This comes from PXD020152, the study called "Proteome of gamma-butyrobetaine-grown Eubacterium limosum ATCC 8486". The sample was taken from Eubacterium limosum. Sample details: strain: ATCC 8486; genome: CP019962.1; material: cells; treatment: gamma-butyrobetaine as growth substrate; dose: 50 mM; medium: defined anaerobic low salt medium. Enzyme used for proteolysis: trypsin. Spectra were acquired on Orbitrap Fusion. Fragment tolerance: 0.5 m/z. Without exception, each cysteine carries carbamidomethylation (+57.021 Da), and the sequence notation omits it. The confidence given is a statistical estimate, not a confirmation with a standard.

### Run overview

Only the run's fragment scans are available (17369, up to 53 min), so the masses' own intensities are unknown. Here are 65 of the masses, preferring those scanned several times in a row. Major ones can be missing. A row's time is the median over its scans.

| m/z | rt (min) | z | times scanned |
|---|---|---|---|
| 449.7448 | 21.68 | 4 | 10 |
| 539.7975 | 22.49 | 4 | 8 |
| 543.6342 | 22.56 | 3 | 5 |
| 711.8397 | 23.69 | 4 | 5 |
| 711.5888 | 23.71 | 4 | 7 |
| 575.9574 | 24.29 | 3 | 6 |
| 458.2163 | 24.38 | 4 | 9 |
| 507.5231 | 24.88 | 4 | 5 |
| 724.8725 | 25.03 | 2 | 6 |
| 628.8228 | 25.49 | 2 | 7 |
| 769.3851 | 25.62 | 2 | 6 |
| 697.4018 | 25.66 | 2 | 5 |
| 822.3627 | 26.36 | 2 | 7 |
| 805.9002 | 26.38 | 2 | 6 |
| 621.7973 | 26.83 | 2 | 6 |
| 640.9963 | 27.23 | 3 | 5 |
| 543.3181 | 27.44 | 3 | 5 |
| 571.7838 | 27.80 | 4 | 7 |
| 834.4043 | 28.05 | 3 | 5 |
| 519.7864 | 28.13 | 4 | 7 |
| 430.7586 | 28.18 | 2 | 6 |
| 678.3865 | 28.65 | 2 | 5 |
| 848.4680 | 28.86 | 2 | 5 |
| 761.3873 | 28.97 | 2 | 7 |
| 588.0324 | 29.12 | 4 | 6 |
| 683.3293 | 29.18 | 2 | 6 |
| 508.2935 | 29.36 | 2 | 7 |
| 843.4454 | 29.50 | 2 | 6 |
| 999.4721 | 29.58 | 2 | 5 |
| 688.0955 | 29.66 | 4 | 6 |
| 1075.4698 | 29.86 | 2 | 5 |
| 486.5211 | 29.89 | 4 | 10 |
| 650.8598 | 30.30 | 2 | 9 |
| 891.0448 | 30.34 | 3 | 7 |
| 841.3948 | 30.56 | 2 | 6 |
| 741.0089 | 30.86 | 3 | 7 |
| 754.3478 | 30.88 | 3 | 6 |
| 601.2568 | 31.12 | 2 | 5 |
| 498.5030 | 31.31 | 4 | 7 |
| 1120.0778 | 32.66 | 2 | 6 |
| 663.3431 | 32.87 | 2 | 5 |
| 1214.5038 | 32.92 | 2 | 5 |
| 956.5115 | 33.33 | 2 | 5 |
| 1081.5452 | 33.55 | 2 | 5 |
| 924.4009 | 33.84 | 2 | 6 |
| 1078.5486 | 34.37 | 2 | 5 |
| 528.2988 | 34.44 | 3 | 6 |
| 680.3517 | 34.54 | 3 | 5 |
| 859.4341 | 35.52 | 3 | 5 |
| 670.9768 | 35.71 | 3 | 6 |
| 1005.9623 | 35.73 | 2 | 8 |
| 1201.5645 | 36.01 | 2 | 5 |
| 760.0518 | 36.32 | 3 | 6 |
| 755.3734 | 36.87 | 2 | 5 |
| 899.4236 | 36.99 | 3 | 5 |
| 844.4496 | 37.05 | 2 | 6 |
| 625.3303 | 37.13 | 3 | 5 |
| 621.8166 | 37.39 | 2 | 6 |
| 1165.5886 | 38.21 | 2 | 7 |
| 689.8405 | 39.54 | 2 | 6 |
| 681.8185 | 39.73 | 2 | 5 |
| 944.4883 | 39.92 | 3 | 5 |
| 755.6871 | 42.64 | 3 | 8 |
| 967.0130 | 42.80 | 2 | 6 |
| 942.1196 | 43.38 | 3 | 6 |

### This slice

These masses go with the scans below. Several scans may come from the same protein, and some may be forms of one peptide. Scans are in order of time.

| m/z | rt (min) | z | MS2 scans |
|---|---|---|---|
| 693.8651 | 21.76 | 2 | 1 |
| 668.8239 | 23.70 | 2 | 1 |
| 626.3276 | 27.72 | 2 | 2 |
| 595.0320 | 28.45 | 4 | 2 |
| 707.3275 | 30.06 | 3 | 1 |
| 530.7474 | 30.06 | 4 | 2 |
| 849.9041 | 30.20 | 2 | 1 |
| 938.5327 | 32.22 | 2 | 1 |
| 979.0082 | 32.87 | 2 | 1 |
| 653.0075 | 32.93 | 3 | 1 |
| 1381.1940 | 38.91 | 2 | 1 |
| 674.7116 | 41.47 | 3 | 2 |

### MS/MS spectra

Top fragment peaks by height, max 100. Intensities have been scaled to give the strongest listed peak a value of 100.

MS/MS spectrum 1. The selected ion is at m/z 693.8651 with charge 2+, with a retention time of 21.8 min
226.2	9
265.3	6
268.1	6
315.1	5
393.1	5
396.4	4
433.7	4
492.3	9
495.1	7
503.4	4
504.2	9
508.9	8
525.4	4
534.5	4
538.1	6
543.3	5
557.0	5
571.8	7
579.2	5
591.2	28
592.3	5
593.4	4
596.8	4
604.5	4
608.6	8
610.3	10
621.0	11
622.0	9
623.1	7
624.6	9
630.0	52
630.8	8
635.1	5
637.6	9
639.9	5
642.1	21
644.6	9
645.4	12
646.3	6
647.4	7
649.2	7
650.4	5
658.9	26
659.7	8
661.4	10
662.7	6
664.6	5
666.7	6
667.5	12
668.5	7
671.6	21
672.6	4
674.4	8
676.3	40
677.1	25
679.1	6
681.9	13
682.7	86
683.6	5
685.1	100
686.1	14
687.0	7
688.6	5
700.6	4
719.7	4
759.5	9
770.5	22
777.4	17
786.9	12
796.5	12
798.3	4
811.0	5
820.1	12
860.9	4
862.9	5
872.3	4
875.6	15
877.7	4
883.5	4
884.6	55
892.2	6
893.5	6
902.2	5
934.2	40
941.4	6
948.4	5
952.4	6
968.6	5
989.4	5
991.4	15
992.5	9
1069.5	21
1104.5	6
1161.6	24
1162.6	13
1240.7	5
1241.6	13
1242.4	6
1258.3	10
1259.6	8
Fragment annotation: -
Top hit: not identified

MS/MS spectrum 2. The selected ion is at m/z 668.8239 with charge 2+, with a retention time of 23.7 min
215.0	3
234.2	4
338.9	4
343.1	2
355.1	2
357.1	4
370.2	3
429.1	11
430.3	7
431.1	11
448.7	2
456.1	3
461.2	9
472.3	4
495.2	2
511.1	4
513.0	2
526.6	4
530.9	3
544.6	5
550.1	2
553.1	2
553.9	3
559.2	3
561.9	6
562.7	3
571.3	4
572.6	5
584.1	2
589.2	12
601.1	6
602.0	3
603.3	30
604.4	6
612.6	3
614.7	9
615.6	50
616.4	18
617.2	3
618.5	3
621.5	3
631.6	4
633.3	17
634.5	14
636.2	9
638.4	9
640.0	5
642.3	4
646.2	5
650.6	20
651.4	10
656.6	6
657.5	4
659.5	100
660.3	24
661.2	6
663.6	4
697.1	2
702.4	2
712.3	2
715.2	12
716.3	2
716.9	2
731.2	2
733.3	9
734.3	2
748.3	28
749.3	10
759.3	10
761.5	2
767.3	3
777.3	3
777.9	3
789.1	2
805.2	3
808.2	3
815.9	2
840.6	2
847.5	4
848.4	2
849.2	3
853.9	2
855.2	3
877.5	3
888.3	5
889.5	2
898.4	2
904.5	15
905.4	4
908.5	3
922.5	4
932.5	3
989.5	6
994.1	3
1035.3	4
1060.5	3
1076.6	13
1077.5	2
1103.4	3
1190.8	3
Fragment annotation: 234.2 is y2+ +SK, 461.2 is y4+ +QV, 748.3 is y7+ +SEA, 847.5 is y8+ +V, 904.5 is y9+ +G, 215.0 is b2+ +VD, 589.2 is b6+, 805.2 is b8+ +SE, 1103.4 is b11+ +AQV, 472.3 is b5-H2O+, 571.3 is b6-H2O+, 659.5 is parent-H2O++, 749.3 is y7+ isotope, 905.4 is y9+ isotope
Top hit: VDSMGVSEAQVSK
Chance of being right: 0.99
Other possibilities: nothing close

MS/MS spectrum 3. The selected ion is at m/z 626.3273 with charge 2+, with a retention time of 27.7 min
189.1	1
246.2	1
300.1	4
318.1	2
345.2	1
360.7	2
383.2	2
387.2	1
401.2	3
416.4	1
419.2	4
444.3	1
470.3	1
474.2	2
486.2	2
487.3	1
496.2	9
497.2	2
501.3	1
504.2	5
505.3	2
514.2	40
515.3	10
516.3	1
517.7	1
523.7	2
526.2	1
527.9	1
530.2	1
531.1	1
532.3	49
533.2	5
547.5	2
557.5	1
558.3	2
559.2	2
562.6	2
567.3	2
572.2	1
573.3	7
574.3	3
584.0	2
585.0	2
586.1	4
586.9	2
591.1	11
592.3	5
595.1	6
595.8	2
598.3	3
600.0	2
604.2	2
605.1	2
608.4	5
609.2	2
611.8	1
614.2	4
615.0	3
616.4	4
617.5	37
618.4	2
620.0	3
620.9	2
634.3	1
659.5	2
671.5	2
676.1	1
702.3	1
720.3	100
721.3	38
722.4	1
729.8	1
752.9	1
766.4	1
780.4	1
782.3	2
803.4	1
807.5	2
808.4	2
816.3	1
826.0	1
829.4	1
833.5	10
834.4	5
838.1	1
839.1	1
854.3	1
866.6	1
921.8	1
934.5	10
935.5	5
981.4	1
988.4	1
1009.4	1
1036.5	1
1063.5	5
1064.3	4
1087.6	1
Fragment annotation: 720.3 is y6+, 360.7 is y6++, 833.5 is y7+ +I, 934.5 is y8+ +T, 1063.5 is y9+ +E, 318.1 is b3+ +TSE, 419.2 is b4+ +T, 532.3 is b5+ +I, 300.1 is b3-H2O+, 401.2 is b4-H2O+, 514.2 is b5-H2O+, 504.2 is a5+, 617.5 is parent-H2O++, 515.3 is b5-H2O+ isotope, 533.2 is b5+ isotope, 721.3 is y6+ isotope, 834.4 is y7+ isotope, 935.5 is y8+ isotope
Top hit: TSETIPYDVVK
Chance of being right: 0.99
Other possibilities: nothing close

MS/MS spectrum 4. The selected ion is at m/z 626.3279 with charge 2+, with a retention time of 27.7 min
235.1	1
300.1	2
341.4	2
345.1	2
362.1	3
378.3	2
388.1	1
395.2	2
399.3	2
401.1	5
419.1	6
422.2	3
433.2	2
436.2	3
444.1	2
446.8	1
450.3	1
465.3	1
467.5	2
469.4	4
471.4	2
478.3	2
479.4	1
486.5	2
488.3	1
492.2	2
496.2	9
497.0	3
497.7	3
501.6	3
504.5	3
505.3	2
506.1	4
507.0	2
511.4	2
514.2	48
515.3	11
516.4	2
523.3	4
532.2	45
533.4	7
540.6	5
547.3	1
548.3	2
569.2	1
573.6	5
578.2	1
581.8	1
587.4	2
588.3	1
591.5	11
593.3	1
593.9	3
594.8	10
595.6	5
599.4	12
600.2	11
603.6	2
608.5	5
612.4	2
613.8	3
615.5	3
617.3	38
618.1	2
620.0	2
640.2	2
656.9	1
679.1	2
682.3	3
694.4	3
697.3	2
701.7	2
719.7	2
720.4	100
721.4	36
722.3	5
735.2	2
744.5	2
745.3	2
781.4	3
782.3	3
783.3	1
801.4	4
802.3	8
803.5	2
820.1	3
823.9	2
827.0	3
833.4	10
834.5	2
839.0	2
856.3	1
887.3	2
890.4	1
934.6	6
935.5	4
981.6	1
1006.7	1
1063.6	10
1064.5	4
The same precursor as scan 3 and at about the same time. Recurring here: that scan's b5+, y6+, y7+, y8+ and y9+.
Fragment annotation: 720.4 is y6+, 833.4 is y7+ +I, 934.6 is y8+ +T, 1063.6 is y9+ +E, 532.2 is b5+, 401.1 is b4-H2O+, 514.2 is b5-H2O+, 617.3 is parent-H2O++, 515.3 is b5-H2O+ isotope, 533.4 is b5+ isotope, 721.4 is y6+ isotope, 834.5 is y7+ isotope, 935.5 is y8+ isotope, 1064.5 is y9+ isotope
Top hit: TSETIPYDVVK
Chance of being right: 0.99
Other possibilities: nothing close

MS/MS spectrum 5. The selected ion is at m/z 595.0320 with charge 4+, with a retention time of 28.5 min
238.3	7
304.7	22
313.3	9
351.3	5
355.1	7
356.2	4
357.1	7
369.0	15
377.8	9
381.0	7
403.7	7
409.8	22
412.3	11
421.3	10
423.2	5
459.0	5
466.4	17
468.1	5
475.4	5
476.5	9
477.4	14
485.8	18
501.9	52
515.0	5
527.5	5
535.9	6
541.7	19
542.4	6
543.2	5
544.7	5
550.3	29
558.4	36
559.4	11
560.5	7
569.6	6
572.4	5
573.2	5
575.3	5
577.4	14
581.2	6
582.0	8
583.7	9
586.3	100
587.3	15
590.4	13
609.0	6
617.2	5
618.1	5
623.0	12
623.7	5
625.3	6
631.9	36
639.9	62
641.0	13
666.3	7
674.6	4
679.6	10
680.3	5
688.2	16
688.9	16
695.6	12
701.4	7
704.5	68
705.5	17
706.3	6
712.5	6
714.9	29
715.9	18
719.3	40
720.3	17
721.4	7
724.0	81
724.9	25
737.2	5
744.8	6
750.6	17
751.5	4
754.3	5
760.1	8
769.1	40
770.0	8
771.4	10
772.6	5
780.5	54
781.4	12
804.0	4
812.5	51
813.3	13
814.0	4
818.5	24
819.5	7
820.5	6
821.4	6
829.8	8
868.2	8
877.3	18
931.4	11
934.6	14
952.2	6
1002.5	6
Fragment annotation: 475.4 is y4+, 590.4 is y5+ +D, 719.3 is y6+ +E, 818.5 is y7+ +V, 409.8 is y7++, 931.4 is y8+ +L, 466.4 is y8++, 1002.5 is y9+ +A, 501.9 is y9++, 558.4 is y10++ +L, 639.9 is y11++ +Y, 704.5 is y12++ +E, 769.1 is y13++ +E, 812.5 is y14++ +S, 877.3 is y15++ +E, 934.6 is y16++ +D, 750.6 is y19+++ +DHE, 625.3 is b5+, 313.3 is b5++, 754.3 is b6+ +E, 377.8 is b6++, 485.8 is b8++ +SE, 550.3 is b9++ +E, 631.9 is b10++ +Y, 688.2 is b11++ +L, 724.0 is b12++ +A, 780.5 is b13++ +L, 829.8 is b14++ +V, 714.9 is b12-H2O++, 771.4 is b13-H2O++, 720.3 is y6+ isotope, 819.5 is y7+ isotope
Top hit: KDHEDESEEYLALVEDAKEK
Chance of being right: 0.99
Other possibilities: nothing close

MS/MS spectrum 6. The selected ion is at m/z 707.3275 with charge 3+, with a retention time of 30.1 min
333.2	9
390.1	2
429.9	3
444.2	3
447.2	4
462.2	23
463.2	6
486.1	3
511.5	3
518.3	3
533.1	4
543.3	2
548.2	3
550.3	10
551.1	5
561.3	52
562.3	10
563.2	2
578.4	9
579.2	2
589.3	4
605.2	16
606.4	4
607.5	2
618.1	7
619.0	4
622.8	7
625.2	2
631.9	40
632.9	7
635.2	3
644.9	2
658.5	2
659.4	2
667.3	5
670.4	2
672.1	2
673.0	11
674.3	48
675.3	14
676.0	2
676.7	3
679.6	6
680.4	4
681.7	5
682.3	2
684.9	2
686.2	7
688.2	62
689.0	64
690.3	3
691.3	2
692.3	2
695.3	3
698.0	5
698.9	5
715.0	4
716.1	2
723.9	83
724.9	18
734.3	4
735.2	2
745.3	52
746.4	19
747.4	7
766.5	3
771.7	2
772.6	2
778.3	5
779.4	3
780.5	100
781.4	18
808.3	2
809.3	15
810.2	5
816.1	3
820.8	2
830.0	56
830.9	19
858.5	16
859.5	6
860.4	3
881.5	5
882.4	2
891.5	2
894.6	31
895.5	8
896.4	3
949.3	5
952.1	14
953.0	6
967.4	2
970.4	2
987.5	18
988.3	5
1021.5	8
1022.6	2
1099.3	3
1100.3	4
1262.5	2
Compared with scan 5, the neutral mass is about 257.14 Da lighter. Shared peaks include scan 5's b5+, b9++, b10++, b11++, b12++, b13++ and b14++. Moved by the same mass: that scan's y5+ to 333.2 (y3+ here), y6+ to 462.2 (y4+ here), y7+ to 561.3 (y5+ here), y8+ to 674.3 (y6+ here), y9+ to 745.3 (y7+ here).
Fragment annotation: 333.2 is y3+ +DAK, 462.2 is y4+ +E, 561.3 is y5+ +V, 674.3 is y6+ +L, 745.3 is y7+ +A, 858.5 is y8+ +L, 1021.5 is y9+ +Y, 625.2 is b5+, 970.4 is b8+ +ESE, 1099.3 is b9+ +E, 550.3 is b9++, 1262.5 is b10+ +Y, 631.9 is b10++, 688.2 is b11++ +L, 723.9 is b12++ +A, 780.5 is b13++ +L, 830.0 is b14++ +V, 894.6 is b15++ +E, 952.1 is b16++ +D, 444.2 is y4-H2O+, 987.5 is b17++ or y17-H2O++, 463.2 is y4+ isotope, 562.3 is y5+ isotope, 675.3 is y6+ isotope, 746.4 is y7+ isotope, 859.5 is y8+ isotope, 1022.6 is y9+ isotope
Top hit: KDHEDESEEYLALVEDAK
Chance of being right: 0.99
Other possibilities: nothing close

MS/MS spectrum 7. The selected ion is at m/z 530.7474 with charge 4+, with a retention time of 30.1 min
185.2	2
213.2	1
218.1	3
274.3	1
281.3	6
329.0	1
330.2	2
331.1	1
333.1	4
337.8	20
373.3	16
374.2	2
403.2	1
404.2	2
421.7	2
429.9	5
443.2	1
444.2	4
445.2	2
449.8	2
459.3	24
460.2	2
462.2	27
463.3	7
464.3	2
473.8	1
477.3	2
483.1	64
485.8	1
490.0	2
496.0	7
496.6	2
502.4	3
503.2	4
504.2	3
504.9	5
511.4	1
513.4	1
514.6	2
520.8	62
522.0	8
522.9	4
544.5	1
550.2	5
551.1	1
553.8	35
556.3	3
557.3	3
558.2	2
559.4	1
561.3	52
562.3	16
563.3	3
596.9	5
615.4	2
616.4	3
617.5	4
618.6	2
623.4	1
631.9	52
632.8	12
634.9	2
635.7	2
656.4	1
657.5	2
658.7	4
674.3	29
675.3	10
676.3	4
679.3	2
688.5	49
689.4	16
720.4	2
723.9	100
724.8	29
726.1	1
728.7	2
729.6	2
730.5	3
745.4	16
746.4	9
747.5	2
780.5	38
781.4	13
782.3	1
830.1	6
The same neutral mass as scan 6, in a different charge state and at about the same time. Shared peaks include that scan's b12++, b13++, b14++, y3+, y4+, y5+, y6+ and y7+.
Fragment annotation: 218.1 is y2+ +AK, 333.1 is y3+ +D, 462.2 is y4+ +E, 561.3 is y5+ +V, 674.3 is y6+ +L, 337.8 is y6++, 745.4 is y7+ +A, 373.3 is y7++, 550.2 is b9++, 631.9 is b10++ +Y, 688.5 is b11++ +L, 459.3 is b11+++, 723.9 is b12++ +A, 483.1 is b12+++, 780.5 is b13++ +L, 520.8 is b13+++, 830.1 is b14++ +V, 553.8 is b14+++, 444.2 is y4-H2O+, 463.3 is y4+ isotope, 562.3 is y5+ isotope, 675.3 is y6+ isotope, 746.4 is y7+ isotope
Top hit: KDHEDESEEYLALVEDAK
Chance of being right: 0.99
Other possibilities: nothing close

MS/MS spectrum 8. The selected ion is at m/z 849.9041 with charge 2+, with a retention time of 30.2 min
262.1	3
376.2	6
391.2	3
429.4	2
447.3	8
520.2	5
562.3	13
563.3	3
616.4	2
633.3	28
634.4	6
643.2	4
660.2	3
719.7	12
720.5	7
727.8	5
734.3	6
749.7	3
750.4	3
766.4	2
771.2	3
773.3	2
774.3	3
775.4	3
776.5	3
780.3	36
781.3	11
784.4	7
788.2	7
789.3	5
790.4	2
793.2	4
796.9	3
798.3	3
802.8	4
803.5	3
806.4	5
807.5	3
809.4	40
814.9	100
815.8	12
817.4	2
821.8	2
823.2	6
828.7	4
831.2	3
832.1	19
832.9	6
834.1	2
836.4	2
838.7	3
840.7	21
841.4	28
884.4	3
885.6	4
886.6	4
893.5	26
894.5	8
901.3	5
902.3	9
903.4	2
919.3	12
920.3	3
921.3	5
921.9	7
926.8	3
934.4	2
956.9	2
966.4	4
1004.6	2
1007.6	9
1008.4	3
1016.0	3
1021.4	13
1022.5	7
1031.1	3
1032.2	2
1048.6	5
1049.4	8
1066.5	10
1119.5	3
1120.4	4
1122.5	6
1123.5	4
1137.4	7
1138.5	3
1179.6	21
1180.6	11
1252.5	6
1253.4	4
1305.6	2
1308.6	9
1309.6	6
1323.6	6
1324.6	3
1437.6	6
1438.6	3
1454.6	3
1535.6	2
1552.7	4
Fragment annotation: 376.2 is y3+ +TQK, 562.3 is y5+ +DA, 633.3 is y6+ +A, 780.3 is y7+ +F, 893.5 is y8+ +L, 1021.4 is y9+ +Q, 1122.5 is y10+ +T, 1179.6 is y11+ +G, 1308.6 is y12+ +E, 1437.6 is y13+ +E, 719.7 is y13++, 262.1 is b2+ +FN, 391.2 is b3+ +E, 520.2 is b4+ +E, 806.4 is b7+ +GTQ, 919.3 is b8+ +L, 1066.5 is b9+ +F, 1137.4 is b10+ +A, 1252.5 is b11+ +D, 1323.6 is b12+ +A, 1552.7 is b14+ +TQ, 660.2 is b6-H2O+, 788.2 is b7-H2O+, 901.3 is b8-H2O+, 902.3 is b8-NH3+, 1049.4 is b9-NH3+, 1119.5 is b10-H2O+, 1305.6 is b12-H2O+, 1535.6 is b14-NH3+, 840.7 is parent-H2O++, 563.3 is y5+ isotope, 634.4 is y6+ isotope, 781.3 is y7+ isotope, 807.5 is b7+ isotope, 894.5 is y8+ isotope, 903.4 is b8-NH3+ isotope, 920.3 is b8+ isotope, 1022.5 is y9+ isotope, 1123.5 is y10+ isotope, 1138.5 is b10+ isotope, 1180.6 is y11+ isotope, 1253.4 is b11+ isotope, 1309.6 is y12+ isotope, 1324.6 is b12+ isotope, 1438.6 is y13+ isotope
Top hit: FNEEGTQLFADATQK
Chance of being right: 0.99
Other possibilities: nothing close

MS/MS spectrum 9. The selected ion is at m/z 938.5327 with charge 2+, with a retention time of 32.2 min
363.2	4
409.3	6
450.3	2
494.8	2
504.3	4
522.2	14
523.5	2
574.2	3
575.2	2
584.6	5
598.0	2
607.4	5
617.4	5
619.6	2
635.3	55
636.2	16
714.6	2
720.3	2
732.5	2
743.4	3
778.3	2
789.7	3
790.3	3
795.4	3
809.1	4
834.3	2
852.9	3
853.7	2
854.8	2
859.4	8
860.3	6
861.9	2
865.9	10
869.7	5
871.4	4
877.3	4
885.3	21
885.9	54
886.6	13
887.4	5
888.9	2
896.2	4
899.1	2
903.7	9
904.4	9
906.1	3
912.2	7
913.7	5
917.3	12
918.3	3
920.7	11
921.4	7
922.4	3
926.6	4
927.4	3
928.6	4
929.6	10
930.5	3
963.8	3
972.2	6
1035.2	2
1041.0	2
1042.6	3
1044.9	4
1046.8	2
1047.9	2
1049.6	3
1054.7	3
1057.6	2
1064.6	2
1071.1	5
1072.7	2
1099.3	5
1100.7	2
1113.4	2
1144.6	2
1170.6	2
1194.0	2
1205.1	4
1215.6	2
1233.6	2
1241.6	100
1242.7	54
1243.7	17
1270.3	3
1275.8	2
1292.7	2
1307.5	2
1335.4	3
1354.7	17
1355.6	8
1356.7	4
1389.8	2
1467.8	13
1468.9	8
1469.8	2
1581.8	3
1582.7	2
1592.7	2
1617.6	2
Fragment annotation: 928.6 is y8+, 1057.6 is y9+ +E, 1144.6 is y10+ +S, 1241.6 is y11+ +P, 1354.7 is y12+ +L, 1467.8 is y13+ +L, 409.3 is b4+, 522.2 is b5+ +L, 635.3 is b6+ +L, 732.5 is b7+ +P, 504.3 is b5-H2O+, 617.4 is b6-H2O+, 607.4 is a6+, 929.6 is parent-H2O++, 636.2 is b6+ isotope, 1242.7 is y11+ isotope, 1355.6 is y12+ isotope, 1468.9 is y13+ isotope
Top hit: ASHILLPSEQQAIDIIK
Chance of being right: 0.99
Other possibilities: nothing close

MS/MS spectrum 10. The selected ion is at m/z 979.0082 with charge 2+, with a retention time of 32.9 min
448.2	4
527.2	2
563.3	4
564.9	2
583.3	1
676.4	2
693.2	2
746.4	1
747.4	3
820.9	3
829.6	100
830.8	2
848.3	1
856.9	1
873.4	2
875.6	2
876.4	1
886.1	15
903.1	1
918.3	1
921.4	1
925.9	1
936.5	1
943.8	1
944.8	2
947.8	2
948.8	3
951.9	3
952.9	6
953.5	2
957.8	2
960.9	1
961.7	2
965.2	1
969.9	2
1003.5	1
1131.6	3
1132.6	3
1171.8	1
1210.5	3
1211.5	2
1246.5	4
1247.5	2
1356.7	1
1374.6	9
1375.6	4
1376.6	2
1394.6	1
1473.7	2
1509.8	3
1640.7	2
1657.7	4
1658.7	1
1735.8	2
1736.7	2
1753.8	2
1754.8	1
Fragment annotation: 448.2 is y4+, 563.3 is y5+ +D, 676.4 is y6+ +L, 747.4 is y7+ +A, 1131.6 is y10+ +QQQ, 1246.5 is y11+ +D, 1374.6 is y12+ +Q, 1657.7 is y15+ +PSV, 829.6 is y15++, 886.1 is y16++ +I, 1210.5 is b11+, 1509.8 is b14+ +ALD, 1132.6 is y10+ isotope, 1211.5 is b11+ isotope, 1247.5 is y11+ isotope, 1375.6 is y12+ isotope, 1658.7 is y15+ isotope
Top hit: VSIPSVQDQQQALDMIGK
Chance of being right: 0.99
Other possibilities: nothing close

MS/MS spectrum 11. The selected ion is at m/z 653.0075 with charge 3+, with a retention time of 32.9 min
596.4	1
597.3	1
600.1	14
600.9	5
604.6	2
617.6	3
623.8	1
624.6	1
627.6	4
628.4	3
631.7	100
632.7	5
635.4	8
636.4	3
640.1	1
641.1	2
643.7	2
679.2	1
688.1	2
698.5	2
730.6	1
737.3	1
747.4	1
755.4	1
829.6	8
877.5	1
Fragment annotation: 688.1 is y12++, 829.6 is y15++ +PSV
Top hit: VSIPSVQDQQQALDMIGK
Chance of being right: 0.90
Other possibilities: nothing close

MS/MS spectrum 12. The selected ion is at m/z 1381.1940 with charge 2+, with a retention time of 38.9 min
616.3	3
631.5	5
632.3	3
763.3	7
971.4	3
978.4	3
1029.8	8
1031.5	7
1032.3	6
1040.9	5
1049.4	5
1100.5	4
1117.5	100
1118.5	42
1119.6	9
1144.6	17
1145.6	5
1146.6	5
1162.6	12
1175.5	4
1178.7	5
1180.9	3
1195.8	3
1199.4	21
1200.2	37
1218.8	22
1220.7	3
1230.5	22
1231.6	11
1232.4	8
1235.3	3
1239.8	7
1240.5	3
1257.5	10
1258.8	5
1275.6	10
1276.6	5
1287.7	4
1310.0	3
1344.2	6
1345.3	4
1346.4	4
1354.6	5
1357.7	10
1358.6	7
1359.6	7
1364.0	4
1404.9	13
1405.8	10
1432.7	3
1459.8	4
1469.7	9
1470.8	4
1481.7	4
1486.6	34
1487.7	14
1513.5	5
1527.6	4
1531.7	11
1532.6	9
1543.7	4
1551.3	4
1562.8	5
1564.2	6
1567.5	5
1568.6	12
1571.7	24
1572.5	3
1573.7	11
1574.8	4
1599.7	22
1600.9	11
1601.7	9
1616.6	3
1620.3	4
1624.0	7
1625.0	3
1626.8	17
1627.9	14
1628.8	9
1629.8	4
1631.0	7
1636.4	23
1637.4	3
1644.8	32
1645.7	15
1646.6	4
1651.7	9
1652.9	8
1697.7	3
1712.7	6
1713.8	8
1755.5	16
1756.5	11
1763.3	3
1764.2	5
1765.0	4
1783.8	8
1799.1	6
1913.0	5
Fragment annotation: 763.3 is y6+, 1117.5 is y9+ +PQE, 1230.5 is y10+ +L, 1486.6 is y12+ +QQ, 1599.7 is y13+ +I, 1783.8 is y15+ +AL, 1913.0 is y16+ +E, 1178.7 is y20++, 978.4 is b8+, 1049.4 is b9+ +A, 1162.6 is b10+ +L, 1275.6 is b11+ +I, 1531.7 is b13+ +QQ, 1644.8 is b14+ +L, 1100.5 is y9-NH3+, 1469.7 is y12-NH3+, 1031.5 is b9-H2O+, 1144.6 is b10-H2O+, 1257.5 is b11-H2O+, 1626.8 is b14-H2O+, 1118.5 is y9+ isotope, 1145.6 is b10-H2O+ isotope, 1231.6 is y10+ isotope, 1276.6 is b11+ isotope, 1470.8 is y12-NH3+ isotope, 1487.7 is y12+ isotope, 1532.6 is b13+ isotope, 1600.9 is y13+ isotope, 1627.9 is b14-H2O+ isotope, 1645.7 is b14+ isotope
Top hit: EIYNTDLEALIQQLPQEQQGQFR
Chance of being right: 0.90
Other possibilities: nothing close

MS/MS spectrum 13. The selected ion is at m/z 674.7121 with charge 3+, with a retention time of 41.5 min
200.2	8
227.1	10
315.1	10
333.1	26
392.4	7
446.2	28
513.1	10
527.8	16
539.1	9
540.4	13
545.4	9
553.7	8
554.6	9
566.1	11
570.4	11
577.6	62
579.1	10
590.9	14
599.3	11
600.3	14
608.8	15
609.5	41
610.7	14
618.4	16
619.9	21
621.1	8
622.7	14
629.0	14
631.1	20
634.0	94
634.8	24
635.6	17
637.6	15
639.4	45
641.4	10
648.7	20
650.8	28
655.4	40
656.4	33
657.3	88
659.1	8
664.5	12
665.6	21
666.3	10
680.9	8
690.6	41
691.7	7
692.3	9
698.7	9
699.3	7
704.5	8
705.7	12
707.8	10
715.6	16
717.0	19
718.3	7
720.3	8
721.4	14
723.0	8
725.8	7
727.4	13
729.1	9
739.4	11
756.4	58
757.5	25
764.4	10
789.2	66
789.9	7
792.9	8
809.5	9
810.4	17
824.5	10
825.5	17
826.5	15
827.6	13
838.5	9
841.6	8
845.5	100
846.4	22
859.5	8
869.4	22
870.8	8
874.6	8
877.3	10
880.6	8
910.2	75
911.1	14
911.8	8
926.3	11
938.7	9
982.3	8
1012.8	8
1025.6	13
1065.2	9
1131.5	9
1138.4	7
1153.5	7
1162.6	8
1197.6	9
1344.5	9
Fragment annotation: 333.1 is y3+ +EGK, 446.2 is y4+ +L, 609.5 is y5+ +Y, 756.4 is y6+ +F, 869.4 is y7+ +L, 1197.6 is y10+ +AQE, 599.3 is y10++, 648.7 is y11++ +V, 705.7 is y12++ +L, 825.5 is b7+, 513.1 is b9++ +AQ, 1153.5 is b10+ +E, 577.6 is b10++, 634.0 is b11++ +L, 789.2 is b13++ +FY, 845.5 is b14++ +L, 910.2 is b15++ +E, 315.1 is y3-H2O+, 938.7 is b16++ or y16-H2O++, 757.5 is y6+ isotope
Top hit: KLLEELVAQELFYLEGK
Chance of being right: 0.99
Other possibilities: nothing close

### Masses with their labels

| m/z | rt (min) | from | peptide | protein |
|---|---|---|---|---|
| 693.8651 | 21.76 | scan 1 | no label | - |
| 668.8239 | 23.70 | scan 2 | VDSMGVSEAQVSK | secD |
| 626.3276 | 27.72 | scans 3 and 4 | TSETIPYDVVK | Foldase (A0AAC9W4V7) |
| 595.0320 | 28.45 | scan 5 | KDHEDESEEYLALVEDAKEK | Foldase (A0AAC9W4V7) |
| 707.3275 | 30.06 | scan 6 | KDHEDESEEYLALVEDAK | Foldase (A0AAC9W4V7) |
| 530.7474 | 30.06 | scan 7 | KDHEDESEEYLALVEDAK | Foldase (A0AAC9W4V7) |
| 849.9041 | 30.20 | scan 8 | FNEEGTQLFADATQK | secD |
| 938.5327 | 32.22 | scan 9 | ASHILLPSEQQAIDIIK | Foldase (A0AAC9W4V7) |
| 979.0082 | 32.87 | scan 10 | VSIPSVQDQQQALDMIGK | secD |
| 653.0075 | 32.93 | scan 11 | VSIPSVQDQQQALDMIGK | secD |
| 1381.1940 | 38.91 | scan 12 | EIYNTDLEALIQQLPQEQQGQFR | Foldase (A0AAC9W4V7) |
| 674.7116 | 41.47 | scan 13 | KLLEELVAQELFYLEGK | Foldase (A0AAC9W4V7) |

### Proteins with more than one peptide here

- Scans 2, 8, 10 and 11: 3 peptides of Protein translocase subunit SecD (secD, A0ABT5UKU2). These scans cover residues 85-97, 105-122 and 165-179 of its 419 residues.
- Scans 3, 4, 5, 6, 7, 9, 12 and 13: 6 peptides of Foldase (B2M23_20315, A0AAC9W4V7). These scans cover residues 13-35, 42-78, 118-134 and 207-217 of its 253 residues.